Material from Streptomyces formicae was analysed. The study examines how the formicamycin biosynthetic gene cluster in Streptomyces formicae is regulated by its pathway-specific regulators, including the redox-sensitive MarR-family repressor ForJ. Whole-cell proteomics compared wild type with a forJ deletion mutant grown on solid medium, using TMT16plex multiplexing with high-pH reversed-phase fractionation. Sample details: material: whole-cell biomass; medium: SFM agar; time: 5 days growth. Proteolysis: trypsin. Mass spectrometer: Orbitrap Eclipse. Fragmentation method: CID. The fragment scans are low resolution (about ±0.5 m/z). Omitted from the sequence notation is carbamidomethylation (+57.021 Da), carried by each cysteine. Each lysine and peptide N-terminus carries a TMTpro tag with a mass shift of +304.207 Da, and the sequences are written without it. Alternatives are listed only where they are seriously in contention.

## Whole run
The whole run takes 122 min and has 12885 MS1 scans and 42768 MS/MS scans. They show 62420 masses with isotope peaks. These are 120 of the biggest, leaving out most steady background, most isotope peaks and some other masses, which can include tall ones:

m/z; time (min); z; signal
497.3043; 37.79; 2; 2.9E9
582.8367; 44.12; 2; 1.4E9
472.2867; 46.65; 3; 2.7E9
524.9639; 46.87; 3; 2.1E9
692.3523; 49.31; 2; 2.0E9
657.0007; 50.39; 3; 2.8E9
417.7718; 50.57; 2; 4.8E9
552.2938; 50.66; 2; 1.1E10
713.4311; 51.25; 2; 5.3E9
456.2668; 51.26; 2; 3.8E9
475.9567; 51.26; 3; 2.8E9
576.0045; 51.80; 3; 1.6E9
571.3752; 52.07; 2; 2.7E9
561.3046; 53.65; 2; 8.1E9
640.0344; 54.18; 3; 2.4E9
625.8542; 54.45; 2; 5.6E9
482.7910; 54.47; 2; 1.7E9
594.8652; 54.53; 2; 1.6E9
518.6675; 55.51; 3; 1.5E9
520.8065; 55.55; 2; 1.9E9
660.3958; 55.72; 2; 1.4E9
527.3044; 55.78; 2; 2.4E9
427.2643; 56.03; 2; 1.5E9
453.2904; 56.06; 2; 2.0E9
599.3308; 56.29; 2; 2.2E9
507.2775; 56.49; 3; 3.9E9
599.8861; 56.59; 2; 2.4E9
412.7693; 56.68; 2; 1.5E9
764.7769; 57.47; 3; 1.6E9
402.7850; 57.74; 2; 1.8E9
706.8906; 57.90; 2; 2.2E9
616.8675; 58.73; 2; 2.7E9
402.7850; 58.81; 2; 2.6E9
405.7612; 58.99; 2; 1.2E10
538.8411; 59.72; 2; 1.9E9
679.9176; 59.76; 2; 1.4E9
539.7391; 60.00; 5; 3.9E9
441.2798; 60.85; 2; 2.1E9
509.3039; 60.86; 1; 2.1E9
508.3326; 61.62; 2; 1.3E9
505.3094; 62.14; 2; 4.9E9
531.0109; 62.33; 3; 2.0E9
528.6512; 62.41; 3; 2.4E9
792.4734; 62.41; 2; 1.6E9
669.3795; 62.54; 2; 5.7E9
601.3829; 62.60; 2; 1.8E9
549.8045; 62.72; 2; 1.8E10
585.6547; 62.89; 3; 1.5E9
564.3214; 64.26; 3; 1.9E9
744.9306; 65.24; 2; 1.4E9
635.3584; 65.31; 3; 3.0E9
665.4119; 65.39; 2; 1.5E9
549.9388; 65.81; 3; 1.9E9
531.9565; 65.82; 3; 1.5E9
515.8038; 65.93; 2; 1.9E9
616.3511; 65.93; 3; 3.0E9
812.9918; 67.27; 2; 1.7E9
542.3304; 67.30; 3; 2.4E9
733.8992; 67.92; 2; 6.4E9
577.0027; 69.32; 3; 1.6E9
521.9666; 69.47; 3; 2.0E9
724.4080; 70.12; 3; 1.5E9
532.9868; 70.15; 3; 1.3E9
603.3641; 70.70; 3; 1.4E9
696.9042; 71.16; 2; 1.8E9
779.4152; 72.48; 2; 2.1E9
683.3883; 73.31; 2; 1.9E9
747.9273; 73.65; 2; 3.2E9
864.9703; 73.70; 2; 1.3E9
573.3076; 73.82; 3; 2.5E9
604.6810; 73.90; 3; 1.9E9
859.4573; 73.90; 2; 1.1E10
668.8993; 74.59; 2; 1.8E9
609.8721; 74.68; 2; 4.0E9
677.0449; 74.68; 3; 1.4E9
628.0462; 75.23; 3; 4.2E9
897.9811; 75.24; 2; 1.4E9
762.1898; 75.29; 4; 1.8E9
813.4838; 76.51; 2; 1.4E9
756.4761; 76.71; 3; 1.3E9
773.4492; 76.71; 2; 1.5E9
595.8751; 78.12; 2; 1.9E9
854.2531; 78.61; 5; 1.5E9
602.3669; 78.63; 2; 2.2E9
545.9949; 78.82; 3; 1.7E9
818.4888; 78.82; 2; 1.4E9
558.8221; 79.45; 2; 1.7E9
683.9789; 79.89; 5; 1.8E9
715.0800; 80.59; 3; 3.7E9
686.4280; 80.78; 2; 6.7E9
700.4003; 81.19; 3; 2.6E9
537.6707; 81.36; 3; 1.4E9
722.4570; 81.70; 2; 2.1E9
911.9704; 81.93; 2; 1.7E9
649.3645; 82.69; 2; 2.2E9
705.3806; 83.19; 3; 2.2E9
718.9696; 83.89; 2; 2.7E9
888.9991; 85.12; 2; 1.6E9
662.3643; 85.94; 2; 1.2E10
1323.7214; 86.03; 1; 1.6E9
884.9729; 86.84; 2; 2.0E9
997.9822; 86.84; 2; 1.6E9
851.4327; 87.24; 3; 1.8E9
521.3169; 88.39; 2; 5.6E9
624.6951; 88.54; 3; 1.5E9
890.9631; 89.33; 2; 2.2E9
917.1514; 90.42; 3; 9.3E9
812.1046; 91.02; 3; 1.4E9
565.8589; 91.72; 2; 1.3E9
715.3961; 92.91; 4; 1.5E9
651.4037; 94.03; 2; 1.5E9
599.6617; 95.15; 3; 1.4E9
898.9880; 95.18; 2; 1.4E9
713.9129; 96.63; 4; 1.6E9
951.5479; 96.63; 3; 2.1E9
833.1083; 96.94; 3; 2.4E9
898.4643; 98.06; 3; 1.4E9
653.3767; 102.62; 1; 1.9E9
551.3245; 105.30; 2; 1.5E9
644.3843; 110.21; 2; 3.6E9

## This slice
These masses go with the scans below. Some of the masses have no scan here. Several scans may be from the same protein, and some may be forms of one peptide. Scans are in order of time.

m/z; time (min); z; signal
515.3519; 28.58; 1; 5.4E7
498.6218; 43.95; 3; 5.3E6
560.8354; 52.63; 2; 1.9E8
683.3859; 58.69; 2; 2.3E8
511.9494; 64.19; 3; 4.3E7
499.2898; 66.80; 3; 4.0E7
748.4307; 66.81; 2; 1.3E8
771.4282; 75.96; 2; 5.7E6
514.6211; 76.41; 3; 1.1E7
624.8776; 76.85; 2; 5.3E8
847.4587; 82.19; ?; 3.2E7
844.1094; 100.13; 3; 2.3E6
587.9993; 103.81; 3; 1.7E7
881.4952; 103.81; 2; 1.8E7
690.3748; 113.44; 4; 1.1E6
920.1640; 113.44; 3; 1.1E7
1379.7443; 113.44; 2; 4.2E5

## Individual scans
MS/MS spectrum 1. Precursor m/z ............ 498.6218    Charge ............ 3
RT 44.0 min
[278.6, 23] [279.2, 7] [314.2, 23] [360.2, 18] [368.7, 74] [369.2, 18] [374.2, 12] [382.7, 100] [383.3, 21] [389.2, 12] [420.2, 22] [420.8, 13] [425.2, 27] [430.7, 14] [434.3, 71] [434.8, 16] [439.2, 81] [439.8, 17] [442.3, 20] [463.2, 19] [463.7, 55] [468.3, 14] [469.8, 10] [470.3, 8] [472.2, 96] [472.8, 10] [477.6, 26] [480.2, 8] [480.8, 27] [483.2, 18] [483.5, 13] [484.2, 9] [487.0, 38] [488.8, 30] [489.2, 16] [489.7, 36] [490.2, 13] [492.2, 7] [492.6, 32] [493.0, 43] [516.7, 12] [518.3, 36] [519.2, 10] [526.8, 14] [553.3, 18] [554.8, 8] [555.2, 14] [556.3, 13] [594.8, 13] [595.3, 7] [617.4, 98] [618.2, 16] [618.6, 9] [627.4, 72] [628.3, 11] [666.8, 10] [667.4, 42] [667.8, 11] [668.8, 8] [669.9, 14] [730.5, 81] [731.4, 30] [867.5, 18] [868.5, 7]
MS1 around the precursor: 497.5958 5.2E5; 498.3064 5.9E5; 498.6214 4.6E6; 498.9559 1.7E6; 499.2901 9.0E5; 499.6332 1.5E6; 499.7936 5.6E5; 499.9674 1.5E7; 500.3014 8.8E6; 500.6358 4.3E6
Top hit: HNAHLVETLR
Assignment confidence: very strong, 99%
Alternative assignments: none found
Source protein: Putative DNA-binding protein (KY5_7737, A0A291QMU8)
What each peak is: 382.7 (b4^2), 389.2 (y3), 434.3 (y7^2), 439.2 (b5^2), 442.3 (b1), 469.8 (y8^2), 488.8 (b6^2), 493.0 (precursor-H2O^3), 518.3 (y4), 519.2 (y4 13C), 526.8 (y9^2), 553.3 (b7^2), 617.4 (y5), 618.2 (y5 13C), 627.4 (b3), 628.3 (b3 13C), 730.5 (y6), 731.4 (y6 13C), 867.5 (y7), 868.5 (y7 13C)

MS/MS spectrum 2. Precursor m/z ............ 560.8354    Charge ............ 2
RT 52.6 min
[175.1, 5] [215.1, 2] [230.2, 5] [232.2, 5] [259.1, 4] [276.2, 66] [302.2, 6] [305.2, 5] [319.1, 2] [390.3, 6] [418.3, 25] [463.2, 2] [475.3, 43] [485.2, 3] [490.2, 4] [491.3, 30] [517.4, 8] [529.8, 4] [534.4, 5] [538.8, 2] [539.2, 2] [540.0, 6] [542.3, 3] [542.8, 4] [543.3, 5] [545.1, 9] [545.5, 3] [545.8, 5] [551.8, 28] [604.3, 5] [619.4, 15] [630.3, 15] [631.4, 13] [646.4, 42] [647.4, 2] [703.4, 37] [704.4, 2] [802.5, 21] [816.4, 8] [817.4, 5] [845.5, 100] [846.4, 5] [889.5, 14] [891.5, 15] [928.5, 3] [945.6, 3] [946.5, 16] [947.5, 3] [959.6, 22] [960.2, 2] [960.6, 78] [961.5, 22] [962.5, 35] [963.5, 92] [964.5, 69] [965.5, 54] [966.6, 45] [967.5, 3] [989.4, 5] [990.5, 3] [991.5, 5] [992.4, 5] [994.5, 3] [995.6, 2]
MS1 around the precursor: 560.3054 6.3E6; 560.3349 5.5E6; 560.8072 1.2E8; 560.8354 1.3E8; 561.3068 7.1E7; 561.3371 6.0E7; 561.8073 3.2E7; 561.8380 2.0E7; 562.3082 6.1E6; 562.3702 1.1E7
Top hit: IVEGVSGR
Assignment confidence: very strong, 99%
Alternative assignments: none found
Source protein: Trehalase (KY5_1677, A0A291Q5C8)
What each peak is: 175.1 (y1), 215.1 (y2-NH3), 232.2 (y2), 302.2 (y3-NH3), 319.1 (y3), 390.3 (a1), 418.3 (b1 or y4), 475.3 (y5), 517.4 (b2), 551.8 (precursor-H2O^2), 604.3 (y6), 646.4 (b3), 647.4 (b3 13C), 703.4 (y7), 704.4 (y7 13C), 802.5 (b5), 889.5 (b6), 928.5 (b7-H2O), 946.5 (b7), 947.5 (b7 13C)

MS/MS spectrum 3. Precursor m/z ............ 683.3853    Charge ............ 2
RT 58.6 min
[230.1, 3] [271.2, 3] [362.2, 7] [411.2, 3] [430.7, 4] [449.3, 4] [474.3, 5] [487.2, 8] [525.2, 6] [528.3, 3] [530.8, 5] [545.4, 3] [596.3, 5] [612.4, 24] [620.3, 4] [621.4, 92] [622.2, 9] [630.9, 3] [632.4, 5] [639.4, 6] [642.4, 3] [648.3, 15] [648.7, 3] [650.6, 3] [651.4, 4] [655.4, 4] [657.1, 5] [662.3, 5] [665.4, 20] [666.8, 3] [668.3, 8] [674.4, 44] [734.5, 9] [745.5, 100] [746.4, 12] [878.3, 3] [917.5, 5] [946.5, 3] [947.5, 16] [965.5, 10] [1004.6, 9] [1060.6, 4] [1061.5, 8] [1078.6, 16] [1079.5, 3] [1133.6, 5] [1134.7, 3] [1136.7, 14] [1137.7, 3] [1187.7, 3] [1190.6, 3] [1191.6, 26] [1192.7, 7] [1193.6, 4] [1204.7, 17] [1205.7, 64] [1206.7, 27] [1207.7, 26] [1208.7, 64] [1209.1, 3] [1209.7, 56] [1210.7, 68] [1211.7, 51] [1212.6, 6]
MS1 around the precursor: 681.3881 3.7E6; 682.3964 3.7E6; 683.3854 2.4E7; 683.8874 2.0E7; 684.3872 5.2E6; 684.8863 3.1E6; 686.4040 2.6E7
Top hit: GSGDLSGSIIR
Assignment confidence: very strong, 99%
Alternative assignments: none found
Source protein: Guanine deaminase (KY5_6546, A0A291QJA6)
What each peak is: 271.2 (y2-NH3), 362.2 (b1), 449.3 (b2), 528.3 (y5-NH3), 545.4 (y5), 621.4 (b4), 622.2 (b4 13C), 632.4 (y6), 674.4 (precursor-H2O^2), 734.5 (b5), 745.5 (y7), 746.4 (y7 13C), 917.5 (y9), 947.5 (b8-H2O), 965.5 (b8), 1004.6 (y10), 1060.6 (b9-H2O), 1078.6 (b9), 1079.5 (b9 13C), 1191.6 (b10), 1192.7 (b10 13C)

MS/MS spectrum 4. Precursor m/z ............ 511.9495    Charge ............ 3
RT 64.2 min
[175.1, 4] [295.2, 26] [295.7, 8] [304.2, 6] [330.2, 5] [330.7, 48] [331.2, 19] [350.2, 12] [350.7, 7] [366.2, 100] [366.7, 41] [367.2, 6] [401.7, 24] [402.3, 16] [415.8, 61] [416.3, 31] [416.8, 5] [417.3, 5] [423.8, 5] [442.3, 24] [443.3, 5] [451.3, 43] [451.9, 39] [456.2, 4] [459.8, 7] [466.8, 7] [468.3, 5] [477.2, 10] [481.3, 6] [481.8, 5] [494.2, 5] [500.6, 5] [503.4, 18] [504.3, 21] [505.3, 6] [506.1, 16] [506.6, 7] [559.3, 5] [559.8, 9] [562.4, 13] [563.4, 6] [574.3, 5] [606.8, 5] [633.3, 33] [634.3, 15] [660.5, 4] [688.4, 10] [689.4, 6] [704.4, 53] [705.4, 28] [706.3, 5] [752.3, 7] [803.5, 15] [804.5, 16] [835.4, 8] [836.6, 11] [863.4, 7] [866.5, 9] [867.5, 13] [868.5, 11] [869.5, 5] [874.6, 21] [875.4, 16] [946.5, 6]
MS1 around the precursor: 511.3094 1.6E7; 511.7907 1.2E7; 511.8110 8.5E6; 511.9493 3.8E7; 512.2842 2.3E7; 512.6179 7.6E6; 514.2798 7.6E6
Top hit: HFAAVAESLER
Assignment confidence: very strong, 99%
Alternative assignments: none found
Source protein: Superfamily I DNA and RNA helicase (KY5_0225c, A0A291Q149)
What each peak is: 175.1 (y1), 295.2 (b2^2), 304.2 (y2), 330.7 (b3^2), 366.2 (b4^2), 402.3 (y7^2), 415.8 (b5^2), 442.3 (b1), 443.3 (b1 13C), 451.3 (b6^2), 504.3 (y4), 505.3 (y4 13C), 506.1 (precursor-H2O^3), 559.3 (b8^2), 633.3 (y5), 634.3 (y5 13C), 660.5 (b3), 704.4 (y6), 705.4 (y6 13C), 803.5 (y7), 874.6 (y8)

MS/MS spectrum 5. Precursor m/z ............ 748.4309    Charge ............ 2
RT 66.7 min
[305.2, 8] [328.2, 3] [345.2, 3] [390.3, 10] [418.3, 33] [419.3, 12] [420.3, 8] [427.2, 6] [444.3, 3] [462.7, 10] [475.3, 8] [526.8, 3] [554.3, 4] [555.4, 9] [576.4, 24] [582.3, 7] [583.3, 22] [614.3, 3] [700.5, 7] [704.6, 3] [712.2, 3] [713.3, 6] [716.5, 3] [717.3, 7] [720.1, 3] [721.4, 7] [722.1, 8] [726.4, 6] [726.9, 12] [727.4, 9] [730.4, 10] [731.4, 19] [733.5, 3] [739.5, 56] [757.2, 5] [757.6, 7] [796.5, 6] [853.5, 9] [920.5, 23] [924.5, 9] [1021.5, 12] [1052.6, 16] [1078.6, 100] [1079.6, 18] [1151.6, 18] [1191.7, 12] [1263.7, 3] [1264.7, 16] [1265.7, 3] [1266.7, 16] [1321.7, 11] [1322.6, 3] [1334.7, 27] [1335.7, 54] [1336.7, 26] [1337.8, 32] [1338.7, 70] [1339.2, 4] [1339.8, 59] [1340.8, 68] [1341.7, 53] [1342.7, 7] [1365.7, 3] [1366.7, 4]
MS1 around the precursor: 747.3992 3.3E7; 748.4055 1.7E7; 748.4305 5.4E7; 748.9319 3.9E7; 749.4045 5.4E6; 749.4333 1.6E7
Top hit: LGTYGGAQVLGR
Assignment confidence: very strong, 99%
Alternative assignments: none found
Source protein: Guanine deaminase (KY5_6546, A0A291QJA6)
What each peak is: 328.2 (y3-NH3), 345.2 (y3), 390.3 (a1), 418.3 (b1), 419.3 (b1 13C), 427.2 (y4-NH3), 444.3 (y4), 475.3 (b2), 554.3 (y5-H2O), 555.4 (y5-NH3), 576.4 (b3), 700.5 (y7), 721.4 (b4-H2O), 757.6 (y8), 796.5 (b5), 853.5 (b6), 920.5 (y9), 924.5 (b7), 1021.5 (y10), 1052.6 (b8), 1078.6 (y11), 1079.6 (y11 13C), 1151.6 (b9), 1264.7 (b10), 1265.7 (b10 13C), 1321.7 (b11), 1322.6 (b11 13C)

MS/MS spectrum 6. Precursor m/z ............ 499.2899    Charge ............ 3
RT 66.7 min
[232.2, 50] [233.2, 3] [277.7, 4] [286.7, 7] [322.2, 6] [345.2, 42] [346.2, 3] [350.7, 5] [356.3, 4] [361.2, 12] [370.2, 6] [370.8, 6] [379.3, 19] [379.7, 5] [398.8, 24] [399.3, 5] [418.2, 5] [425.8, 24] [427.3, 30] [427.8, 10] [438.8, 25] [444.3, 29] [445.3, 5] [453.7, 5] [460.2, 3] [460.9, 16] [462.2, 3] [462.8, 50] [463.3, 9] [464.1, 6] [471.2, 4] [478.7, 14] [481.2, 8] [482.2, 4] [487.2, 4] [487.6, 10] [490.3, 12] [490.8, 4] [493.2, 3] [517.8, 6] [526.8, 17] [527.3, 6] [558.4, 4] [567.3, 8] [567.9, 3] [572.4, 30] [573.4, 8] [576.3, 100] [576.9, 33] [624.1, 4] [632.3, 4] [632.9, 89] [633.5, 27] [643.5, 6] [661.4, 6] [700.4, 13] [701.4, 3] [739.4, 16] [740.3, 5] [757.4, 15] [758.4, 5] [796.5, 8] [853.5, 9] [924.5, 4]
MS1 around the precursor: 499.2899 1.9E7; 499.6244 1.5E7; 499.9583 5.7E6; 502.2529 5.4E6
Same neutral mass as scan 5, in a different charge state and at about the same time. The peaks in common include scan 5's b5, b6, b7, y3, y4, y7 and y8.
Top hit: LGTYGGAQVLGR
Assignment confidence: very strong, 99%
Alternative assignments: none found
Source protein: Guanine deaminase (KY5_6546, A0A291QJA6)
What each peak is: 232.2 (y2), 286.7 (y5^2), 322.2 (y6^2), 345.2 (y3), 350.7 (y7^2), 379.3 (y8^2), 398.8 (b5^2), 427.3 (b6^2), 444.3 (y4), 445.3 (y4 13C), 460.9 (y9^2), 462.8 (b7^2), 526.8 (b8^2), 558.4 (b3-H2O), 567.3 (b9-H2O^2), 572.4 (y5), 573.4 (y5 13C), 576.3 (b9^2 or b3), 632.9 (b10^2), 643.5 (y6), 661.4 (b11^2), 700.4 (y7), 701.4 (y7 13C), 739.4 (b4), 740.3 (b4 13C), 757.4 (y8), 758.4 (y8 13C), 796.5 (b5), 853.5 (b6), 924.5 (b7)

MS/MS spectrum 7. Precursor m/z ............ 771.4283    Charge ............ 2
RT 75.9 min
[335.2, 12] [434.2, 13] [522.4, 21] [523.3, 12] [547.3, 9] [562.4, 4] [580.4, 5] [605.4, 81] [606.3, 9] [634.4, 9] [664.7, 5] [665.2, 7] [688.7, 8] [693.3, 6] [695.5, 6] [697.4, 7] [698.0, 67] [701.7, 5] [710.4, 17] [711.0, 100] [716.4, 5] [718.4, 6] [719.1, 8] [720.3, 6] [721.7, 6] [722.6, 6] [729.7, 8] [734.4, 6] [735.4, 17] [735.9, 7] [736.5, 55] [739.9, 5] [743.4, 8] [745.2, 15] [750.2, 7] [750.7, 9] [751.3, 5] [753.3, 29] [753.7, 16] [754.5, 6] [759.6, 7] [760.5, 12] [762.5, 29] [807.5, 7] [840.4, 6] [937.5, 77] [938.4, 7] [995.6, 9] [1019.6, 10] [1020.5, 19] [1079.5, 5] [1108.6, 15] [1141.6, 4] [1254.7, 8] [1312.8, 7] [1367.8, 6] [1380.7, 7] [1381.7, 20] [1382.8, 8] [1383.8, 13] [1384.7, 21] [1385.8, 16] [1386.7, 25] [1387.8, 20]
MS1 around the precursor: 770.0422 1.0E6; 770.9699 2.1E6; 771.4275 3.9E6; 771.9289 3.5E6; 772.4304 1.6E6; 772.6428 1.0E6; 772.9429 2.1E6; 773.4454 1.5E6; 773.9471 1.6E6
Top hit: ELSTSDGFILR
Assignment confidence: very strong, 99%
Alternative assignments: none found
Source protein: Trehalase (KY5_1677, A0A291Q5C8)
What each peak is: 434.2 (b1), 547.3 (b2), 605.4 (y5), 634.4 (b3), 718.4 (b4-NH3), 735.4 (b4), 762.5 (precursor-H2O^2), 807.5 (y7), 937.5 (b6), 938.4 (b6 13C), 995.6 (y9), 1108.6 (y10), 1141.6 (b8), 1254.7 (b9), 1367.8 (b10)

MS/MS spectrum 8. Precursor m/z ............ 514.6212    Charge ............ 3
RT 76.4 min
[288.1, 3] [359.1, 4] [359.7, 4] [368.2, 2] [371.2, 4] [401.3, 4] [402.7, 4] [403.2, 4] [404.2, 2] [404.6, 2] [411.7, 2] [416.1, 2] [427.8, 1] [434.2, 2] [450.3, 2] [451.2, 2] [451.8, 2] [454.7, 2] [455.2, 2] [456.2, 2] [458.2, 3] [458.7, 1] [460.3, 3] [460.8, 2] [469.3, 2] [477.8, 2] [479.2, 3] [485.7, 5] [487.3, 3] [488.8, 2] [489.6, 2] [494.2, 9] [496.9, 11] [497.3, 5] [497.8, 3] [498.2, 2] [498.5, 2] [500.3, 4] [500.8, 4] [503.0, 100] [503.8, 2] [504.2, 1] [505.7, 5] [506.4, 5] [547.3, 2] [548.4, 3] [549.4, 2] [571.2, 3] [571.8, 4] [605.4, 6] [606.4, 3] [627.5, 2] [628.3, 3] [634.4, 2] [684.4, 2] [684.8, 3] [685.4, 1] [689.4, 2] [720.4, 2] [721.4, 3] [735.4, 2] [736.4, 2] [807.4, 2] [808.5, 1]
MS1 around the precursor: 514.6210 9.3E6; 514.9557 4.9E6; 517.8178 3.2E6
Same neutral mass as scan 7, at another charge and at about the same time. Recurring here: scan 7's b1, b2, b3, b4, y5 and y7.
Top hit: ELSTSDGFILR
Assignment confidence: strong, 90%
Alternative assignments: none found
Source protein: Trehalase (KY5_1677, A0A291Q5C8)
What each peak is: 288.1 (y2), 401.3 (y3), 434.2 (b1), 547.3 (b2), 548.4 (y4), 605.4 (y5), 634.4 (b3), 720.4 (y6), 735.4 (b4), 807.4 (y7), 808.5 (y7 13C)

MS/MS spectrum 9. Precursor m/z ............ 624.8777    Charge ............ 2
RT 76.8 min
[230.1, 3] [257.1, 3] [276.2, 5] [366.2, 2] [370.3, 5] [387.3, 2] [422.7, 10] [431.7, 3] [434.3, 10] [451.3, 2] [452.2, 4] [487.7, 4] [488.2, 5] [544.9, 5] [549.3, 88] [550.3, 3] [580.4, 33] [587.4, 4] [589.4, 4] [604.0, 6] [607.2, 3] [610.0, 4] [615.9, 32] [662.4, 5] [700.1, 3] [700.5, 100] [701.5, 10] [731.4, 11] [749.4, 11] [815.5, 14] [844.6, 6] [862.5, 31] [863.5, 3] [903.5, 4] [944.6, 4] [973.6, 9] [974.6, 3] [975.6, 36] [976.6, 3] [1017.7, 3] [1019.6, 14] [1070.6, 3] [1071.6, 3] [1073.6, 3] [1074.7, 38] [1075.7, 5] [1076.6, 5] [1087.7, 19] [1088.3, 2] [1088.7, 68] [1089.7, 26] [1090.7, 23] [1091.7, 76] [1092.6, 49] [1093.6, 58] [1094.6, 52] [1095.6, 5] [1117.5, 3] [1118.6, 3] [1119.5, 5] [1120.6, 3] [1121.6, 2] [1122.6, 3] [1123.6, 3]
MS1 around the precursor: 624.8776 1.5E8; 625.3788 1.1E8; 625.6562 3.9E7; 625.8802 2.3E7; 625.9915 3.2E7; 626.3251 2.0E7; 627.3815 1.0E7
Top hit: EDLSLLVR
Assignment confidence: very strong, 99%
Alternative assignments: none found
Source protein: Uncharacterized protein (KY5_4965, A0A291QEV2)
What each peak is: 257.1 (y2-NH3), 370.3 (y3-NH3), 387.3 (y3), 434.3 (b1), 549.3 (b2), 550.3 (b2 13C), 587.4 (y5), 615.9 (precursor-H2O^2), 662.4 (b3), 700.5 (y6), 701.5 (y6 13C), 731.4 (b4-H2O), 749.4 (b4), 815.5 (y7), 844.6 (b5-H2O), 862.5 (b5), 863.5 (b5 13C), 975.6 (b6), 976.6 (b6 13C), 1074.7 (b7), 1075.7 (b7 13C)

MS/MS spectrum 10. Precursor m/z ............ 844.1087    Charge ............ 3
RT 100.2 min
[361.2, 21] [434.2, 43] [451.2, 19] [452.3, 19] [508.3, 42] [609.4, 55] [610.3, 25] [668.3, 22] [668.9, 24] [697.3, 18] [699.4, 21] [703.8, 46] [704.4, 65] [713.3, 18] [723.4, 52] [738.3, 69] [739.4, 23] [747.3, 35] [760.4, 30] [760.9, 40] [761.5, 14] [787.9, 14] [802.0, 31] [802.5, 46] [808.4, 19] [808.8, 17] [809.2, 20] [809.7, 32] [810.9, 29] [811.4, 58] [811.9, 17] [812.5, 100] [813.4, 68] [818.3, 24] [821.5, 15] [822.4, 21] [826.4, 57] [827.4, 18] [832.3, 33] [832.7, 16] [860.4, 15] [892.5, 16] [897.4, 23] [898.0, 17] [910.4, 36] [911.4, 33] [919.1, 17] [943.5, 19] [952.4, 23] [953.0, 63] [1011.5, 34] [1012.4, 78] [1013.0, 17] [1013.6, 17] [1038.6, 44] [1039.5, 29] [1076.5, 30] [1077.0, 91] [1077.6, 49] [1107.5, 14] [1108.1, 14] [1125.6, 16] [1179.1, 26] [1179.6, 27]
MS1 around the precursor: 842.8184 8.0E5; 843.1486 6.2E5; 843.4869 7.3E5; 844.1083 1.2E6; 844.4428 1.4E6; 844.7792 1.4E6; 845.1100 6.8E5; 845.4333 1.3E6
Top hit: EPPALPEPEAALTATETFWR
Assignment confidence: very strong, 99%
Alternative assignments: none found
Source protein: Trehalase (KY5_1677, A0A291Q5C8)
What each peak is: 361.2 (y2), 434.2 (b1), 508.3 (y3), 609.4 (y4), 610.3 (y4 13C), 668.3 (b10^2), 699.4 (b4), 703.8 (b11^2), 738.3 (y5), 739.4 (y5 13C), 747.3 (y13^2), 760.9 (b12^2), 802.0 (b13-H2O^2), 811.4 (y14^2), 812.5 (b5), 813.4 (b5 13C), 822.4 (y6-NH3), 860.4 (y15^2), 892.5 (y7-H2O), 910.4 (y7), 1011.5 (y8), 1012.4 (b17^2), 1038.6 (b7), 1039.5 (b7 13C), 1076.5 (b18-H2O^2), 1107.5 (y9-NH3), 1179.1 (b19^2)

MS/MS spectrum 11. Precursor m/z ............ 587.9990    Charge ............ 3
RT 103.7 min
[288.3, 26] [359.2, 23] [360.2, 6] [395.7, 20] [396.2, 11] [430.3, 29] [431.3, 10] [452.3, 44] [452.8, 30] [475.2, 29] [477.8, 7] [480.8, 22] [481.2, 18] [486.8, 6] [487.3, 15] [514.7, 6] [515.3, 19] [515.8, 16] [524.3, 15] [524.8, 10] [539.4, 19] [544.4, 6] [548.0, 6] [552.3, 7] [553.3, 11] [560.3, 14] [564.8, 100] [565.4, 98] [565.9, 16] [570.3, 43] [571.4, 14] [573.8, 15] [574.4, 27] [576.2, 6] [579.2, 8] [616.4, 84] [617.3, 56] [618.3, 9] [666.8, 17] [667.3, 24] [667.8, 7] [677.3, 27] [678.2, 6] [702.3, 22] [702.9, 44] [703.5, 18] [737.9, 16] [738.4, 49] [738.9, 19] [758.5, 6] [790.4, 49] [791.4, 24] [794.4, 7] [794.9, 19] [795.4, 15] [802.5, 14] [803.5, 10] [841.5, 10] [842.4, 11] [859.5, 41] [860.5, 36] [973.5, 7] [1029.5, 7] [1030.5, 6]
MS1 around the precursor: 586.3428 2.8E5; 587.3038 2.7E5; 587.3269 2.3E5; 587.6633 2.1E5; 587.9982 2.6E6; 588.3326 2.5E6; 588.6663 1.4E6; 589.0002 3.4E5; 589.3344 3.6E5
Top hit: AGDEILGSVWAALR
Assignment confidence: very strong, 99%
Alternative assignments: none found
Source protein: Putative DNA-binding protein (KY5_7737, A0A291QMU8)
What each peak is: 288.3 (y2), 359.2 (y3), 360.2 (y3 13C), 430.3 (y4), 431.3 (y4 13C), 452.3 (b6^2), 477.8 (y9-H2O^2), 480.8 (b7^2), 486.8 (y9^2), 515.3 (b8-H2O^2), 524.3 (b8^2), 564.8 (b9-H2O^2), 573.8 (b9^2), 616.4 (y5), 667.3 (b10^2), 677.3 (b4), 678.2 (b4 13C), 702.9 (b11^2), 738.4 (b12^2), 790.4 (b5), 791.4 (b5 13C), 794.9 (b13^2), 802.5 (y7), 803.5 (y7 13C), 841.5 (y8-H2O), 842.4 (y8-NH3), 859.5 (y8), 1029.5 (b8-H2O)

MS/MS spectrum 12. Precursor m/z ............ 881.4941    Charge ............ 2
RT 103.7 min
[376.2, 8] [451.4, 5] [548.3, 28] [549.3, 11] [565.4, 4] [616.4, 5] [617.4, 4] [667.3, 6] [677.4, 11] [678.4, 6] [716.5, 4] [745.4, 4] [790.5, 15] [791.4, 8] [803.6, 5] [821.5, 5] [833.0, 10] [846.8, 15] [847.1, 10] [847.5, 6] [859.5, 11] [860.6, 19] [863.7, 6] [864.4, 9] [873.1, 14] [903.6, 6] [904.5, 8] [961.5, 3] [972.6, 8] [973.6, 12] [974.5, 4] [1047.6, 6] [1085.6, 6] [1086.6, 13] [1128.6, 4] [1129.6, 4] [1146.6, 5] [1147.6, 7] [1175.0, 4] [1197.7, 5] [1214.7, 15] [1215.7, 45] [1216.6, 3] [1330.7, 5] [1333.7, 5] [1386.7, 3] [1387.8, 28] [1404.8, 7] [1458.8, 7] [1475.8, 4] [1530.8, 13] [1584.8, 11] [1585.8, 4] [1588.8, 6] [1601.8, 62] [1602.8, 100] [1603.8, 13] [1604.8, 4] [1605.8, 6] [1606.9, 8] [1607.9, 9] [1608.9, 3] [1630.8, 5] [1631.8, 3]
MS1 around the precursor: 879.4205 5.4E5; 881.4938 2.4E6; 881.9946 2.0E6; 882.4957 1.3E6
Same neutral mass as scan 11, at another charge and at about the same time. Shared peaks include scan 11's b4, b5, y5 and y8.
Top hit: AGDEILGSVWAALR
Assignment confidence: very strong, 99%
Alternative assignments: none found
Source protein: Putative DNA-binding protein (KY5_7737, A0A291QMU8)
What each peak is: 376.2 (b1), 548.3 (b3), 549.3 (b3 13C), 616.4 (y5), 677.4 (b4), 678.4 (b4 13C), 790.5 (b5), 791.4 (b5 13C), 859.5 (y8), 903.6 (b6), 972.6 (y9), 1047.6 (b8), 1085.6 (y10), 1128.6 (b9-H2O), 1129.6 (b9-NH3), 1146.6 (b9), 1197.7 (y11-NH3), 1214.7 (y11)

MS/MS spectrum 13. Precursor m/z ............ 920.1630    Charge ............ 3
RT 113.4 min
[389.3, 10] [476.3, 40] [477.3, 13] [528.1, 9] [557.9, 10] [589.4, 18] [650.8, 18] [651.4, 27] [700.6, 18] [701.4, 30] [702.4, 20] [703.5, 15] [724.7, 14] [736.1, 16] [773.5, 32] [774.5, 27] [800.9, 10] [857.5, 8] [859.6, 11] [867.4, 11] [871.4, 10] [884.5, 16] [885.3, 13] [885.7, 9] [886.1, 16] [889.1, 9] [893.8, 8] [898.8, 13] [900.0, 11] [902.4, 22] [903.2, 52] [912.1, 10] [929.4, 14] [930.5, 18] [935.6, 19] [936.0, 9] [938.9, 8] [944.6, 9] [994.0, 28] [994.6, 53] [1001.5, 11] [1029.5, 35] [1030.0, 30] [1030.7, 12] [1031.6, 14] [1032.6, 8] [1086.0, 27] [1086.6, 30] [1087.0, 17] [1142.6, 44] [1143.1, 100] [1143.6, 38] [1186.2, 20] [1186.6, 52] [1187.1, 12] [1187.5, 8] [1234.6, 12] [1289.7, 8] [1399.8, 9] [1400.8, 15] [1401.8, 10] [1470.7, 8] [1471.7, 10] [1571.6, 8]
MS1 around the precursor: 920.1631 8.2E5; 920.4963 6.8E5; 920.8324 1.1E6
Top hit: GPVEDGAALDAVAEETGVALLSLTR
Assignment confidence: very strong, 99%
Alternative assignments: none found
Source protein: Putative DNA-binding protein (KY5_7737, A0A291QMU8)
What each peak is: 389.3 (y3), 476.3 (y4), 477.3 (y4 13C), 589.4 (y5), 700.6 (b12^2), 736.1 (b13^2), 773.5 (y7), 800.9 (b14^2), 859.6 (b6), 930.5 (b7), 1001.5 (b8), 1029.5 (b19^2), 1030.7 (y10), 1142.6 (b21^2), 1399.8 (b12), 1470.7 (b13)

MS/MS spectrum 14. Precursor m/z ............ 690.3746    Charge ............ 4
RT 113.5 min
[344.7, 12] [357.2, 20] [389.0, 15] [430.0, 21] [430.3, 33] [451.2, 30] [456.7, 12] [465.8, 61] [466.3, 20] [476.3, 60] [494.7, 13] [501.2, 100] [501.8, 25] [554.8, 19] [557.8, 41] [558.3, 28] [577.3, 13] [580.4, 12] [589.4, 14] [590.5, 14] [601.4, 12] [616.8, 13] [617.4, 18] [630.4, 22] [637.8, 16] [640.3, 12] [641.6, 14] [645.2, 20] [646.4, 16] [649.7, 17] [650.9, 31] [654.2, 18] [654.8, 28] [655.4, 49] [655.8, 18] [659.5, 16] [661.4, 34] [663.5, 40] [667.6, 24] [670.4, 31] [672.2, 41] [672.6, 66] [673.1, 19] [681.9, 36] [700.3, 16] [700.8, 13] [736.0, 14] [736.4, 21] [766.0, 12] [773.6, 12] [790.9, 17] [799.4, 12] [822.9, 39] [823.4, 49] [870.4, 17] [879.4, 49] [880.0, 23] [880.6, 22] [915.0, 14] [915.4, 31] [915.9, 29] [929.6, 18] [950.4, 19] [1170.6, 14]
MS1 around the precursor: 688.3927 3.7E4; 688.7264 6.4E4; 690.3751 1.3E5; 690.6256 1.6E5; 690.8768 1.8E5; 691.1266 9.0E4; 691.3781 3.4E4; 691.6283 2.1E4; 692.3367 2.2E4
The same neutral mass as scan 13, in a different charge state and at about the same time. Shared peaks include that scan's b13^2, y4, y5 and y7.
Top hit: GPVEDGAALDAVAEETGVALLSLTR
Assignment confidence: very strong, 99%
Alternative assignments: none found
Source protein: Putative DNA-binding protein (KY5_7737, A0A291QMU8)
What each peak is: 476.3 (y4), 558.3 (b3), 580.4 (y11^2), 589.4 (y5), 645.2 (y12^2), 736.0 (b13^2), 773.6 (y7), 823.4 (y16^2), 879.4 (y17^2), 915.0 (y18^2), 929.6 (y9), 950.4 (y19^2)

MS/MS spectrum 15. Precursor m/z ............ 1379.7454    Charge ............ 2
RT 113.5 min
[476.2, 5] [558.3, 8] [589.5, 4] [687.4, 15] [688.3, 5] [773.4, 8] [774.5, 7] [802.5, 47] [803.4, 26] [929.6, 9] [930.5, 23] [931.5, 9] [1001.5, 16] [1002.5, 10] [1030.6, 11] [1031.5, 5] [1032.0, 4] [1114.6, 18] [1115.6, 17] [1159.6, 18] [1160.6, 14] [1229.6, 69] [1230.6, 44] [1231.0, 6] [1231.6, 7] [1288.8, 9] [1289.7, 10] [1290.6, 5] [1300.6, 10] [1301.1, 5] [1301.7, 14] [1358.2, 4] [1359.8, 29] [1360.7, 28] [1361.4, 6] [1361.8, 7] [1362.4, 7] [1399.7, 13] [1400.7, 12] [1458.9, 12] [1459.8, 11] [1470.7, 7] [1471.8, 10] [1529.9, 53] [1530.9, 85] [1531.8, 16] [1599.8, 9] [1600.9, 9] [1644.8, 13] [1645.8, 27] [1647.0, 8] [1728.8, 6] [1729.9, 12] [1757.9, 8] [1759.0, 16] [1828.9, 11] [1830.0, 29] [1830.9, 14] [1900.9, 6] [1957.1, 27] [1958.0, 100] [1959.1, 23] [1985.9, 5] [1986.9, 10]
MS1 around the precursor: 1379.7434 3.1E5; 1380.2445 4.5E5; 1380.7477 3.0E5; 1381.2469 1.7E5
The same neutral mass as scan 14, at another charge and at about the same time. Shared peaks include that scan's b3, y4, y5, y7 and y9.
Top hit: GPVEDGAALDAVAEETGVALLSLTR
Assignment confidence: very strong, 99%
Alternative assignments: none found
Source protein: Putative DNA-binding protein (KY5_7737, A0A291QMU8)
What each peak is: 476.2 (y4), 558.3 (b3), 589.5 (y5), 687.4 (b4), 688.3 (b4 13C), 773.4 (y7), 802.5 (b5), 803.4 (b5 13C), 929.6 (y9), 930.5 (b7), 931.5 (b7 13C), 1001.5 (b8), 1002.5 (b8 13C), 1030.6 (y10), 1031.5 (y10 13C), 1114.6 (b9), 1115.6 (b9 13C), 1159.6 (y11), 1160.6 (y11 13C), 1229.6 (b10), 1230.6 (b10 13C), 1288.8 (y12), 1300.6 (b11), 1359.8 (y13), 1360.7 (y13 13C), 1399.7 (b12), 1400.7 (b12 13C), 1458.9 (y14), 1459.8 (y14 13C), 1470.7 (b13), 1529.9 (y15), 1599.8 (b14), 1600.9 (b14 13C), 1644.8 (y16), 1728.8 (b15), 1757.9 (y17), 1828.9 (y18), 1830.0 (b16), 1830.9 (b16 13C), 1957.1 (y20), 1958.0 (a18), 1985.9 (b18)

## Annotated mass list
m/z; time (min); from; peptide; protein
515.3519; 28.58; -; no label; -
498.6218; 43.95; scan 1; HNAHLVETLR; Putative DNA-binding protein (A0A291QMU8)
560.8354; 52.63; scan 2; IVEGVSGR; Trehalase (A0A291Q5C8)
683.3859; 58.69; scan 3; GSGDLSGSIIR; Guanine deaminase (A0A291QJA6)
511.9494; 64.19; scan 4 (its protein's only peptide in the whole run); HFAAVAESLER; Superfamily I DNA and RNA helicase (A0A291Q149) (rests on one peptide)
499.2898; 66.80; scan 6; LGTYGGAQVLGR; Guanine deaminase (A0A291QJA6)
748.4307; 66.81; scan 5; LGTYGGAQVLGR; Guanine deaminase (A0A291QJA6)
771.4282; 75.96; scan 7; ELSTSDGFILR; Trehalase (A0A291Q5C8)
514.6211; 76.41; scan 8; ELSTSDGFILR; Trehalase (A0A291Q5C8)
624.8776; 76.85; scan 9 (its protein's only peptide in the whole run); EDLSLLVR; Uncharacterized protein (A0A291QEV2) (rests on one peptide)
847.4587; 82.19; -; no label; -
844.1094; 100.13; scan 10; EPPALPEPEAALTATETFWR; Trehalase (A0A291Q5C8)
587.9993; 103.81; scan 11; AGDEILGSVWAALR; Putative DNA-binding protein (A0A291QMU8)
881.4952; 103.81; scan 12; AGDEILGSVWAALR; Putative DNA-binding protein (A0A291QMU8)
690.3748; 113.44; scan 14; GPVEDGAALDAVAEETGVALLSLTR; Putative DNA-binding protein (A0A291QMU8)
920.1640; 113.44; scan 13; GPVEDGAALDAVAEETGVALLSLTR; Putative DNA-binding protein (A0A291QMU8)
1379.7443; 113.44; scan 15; GPVEDGAALDAVAEETGVALLSLTR; Putative DNA-binding protein (A0A291QMU8)

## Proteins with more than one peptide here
- Scans 1, 11, 12, 13, 14 and 15: 3 peptides of Putative DNA-binding protein (KY5_7737, A0A291QMU8). These scans cover residues 84-108, 237-250 and 477-486 of its 561 residues.
- Scans 2, 7, 8 and 10: 3 peptides of Trehalase (KY5_1677, A0A291Q5C8). These scans cover residues 109-116, 191-210 and 495-505 of its 601 residues.
- Scans 3, 5 and 6: 2 peptides of Guanine deaminase (KY5_6546, A0A291QJA6). These scans cover residues 145-155 and 373-384 of its 469 residues.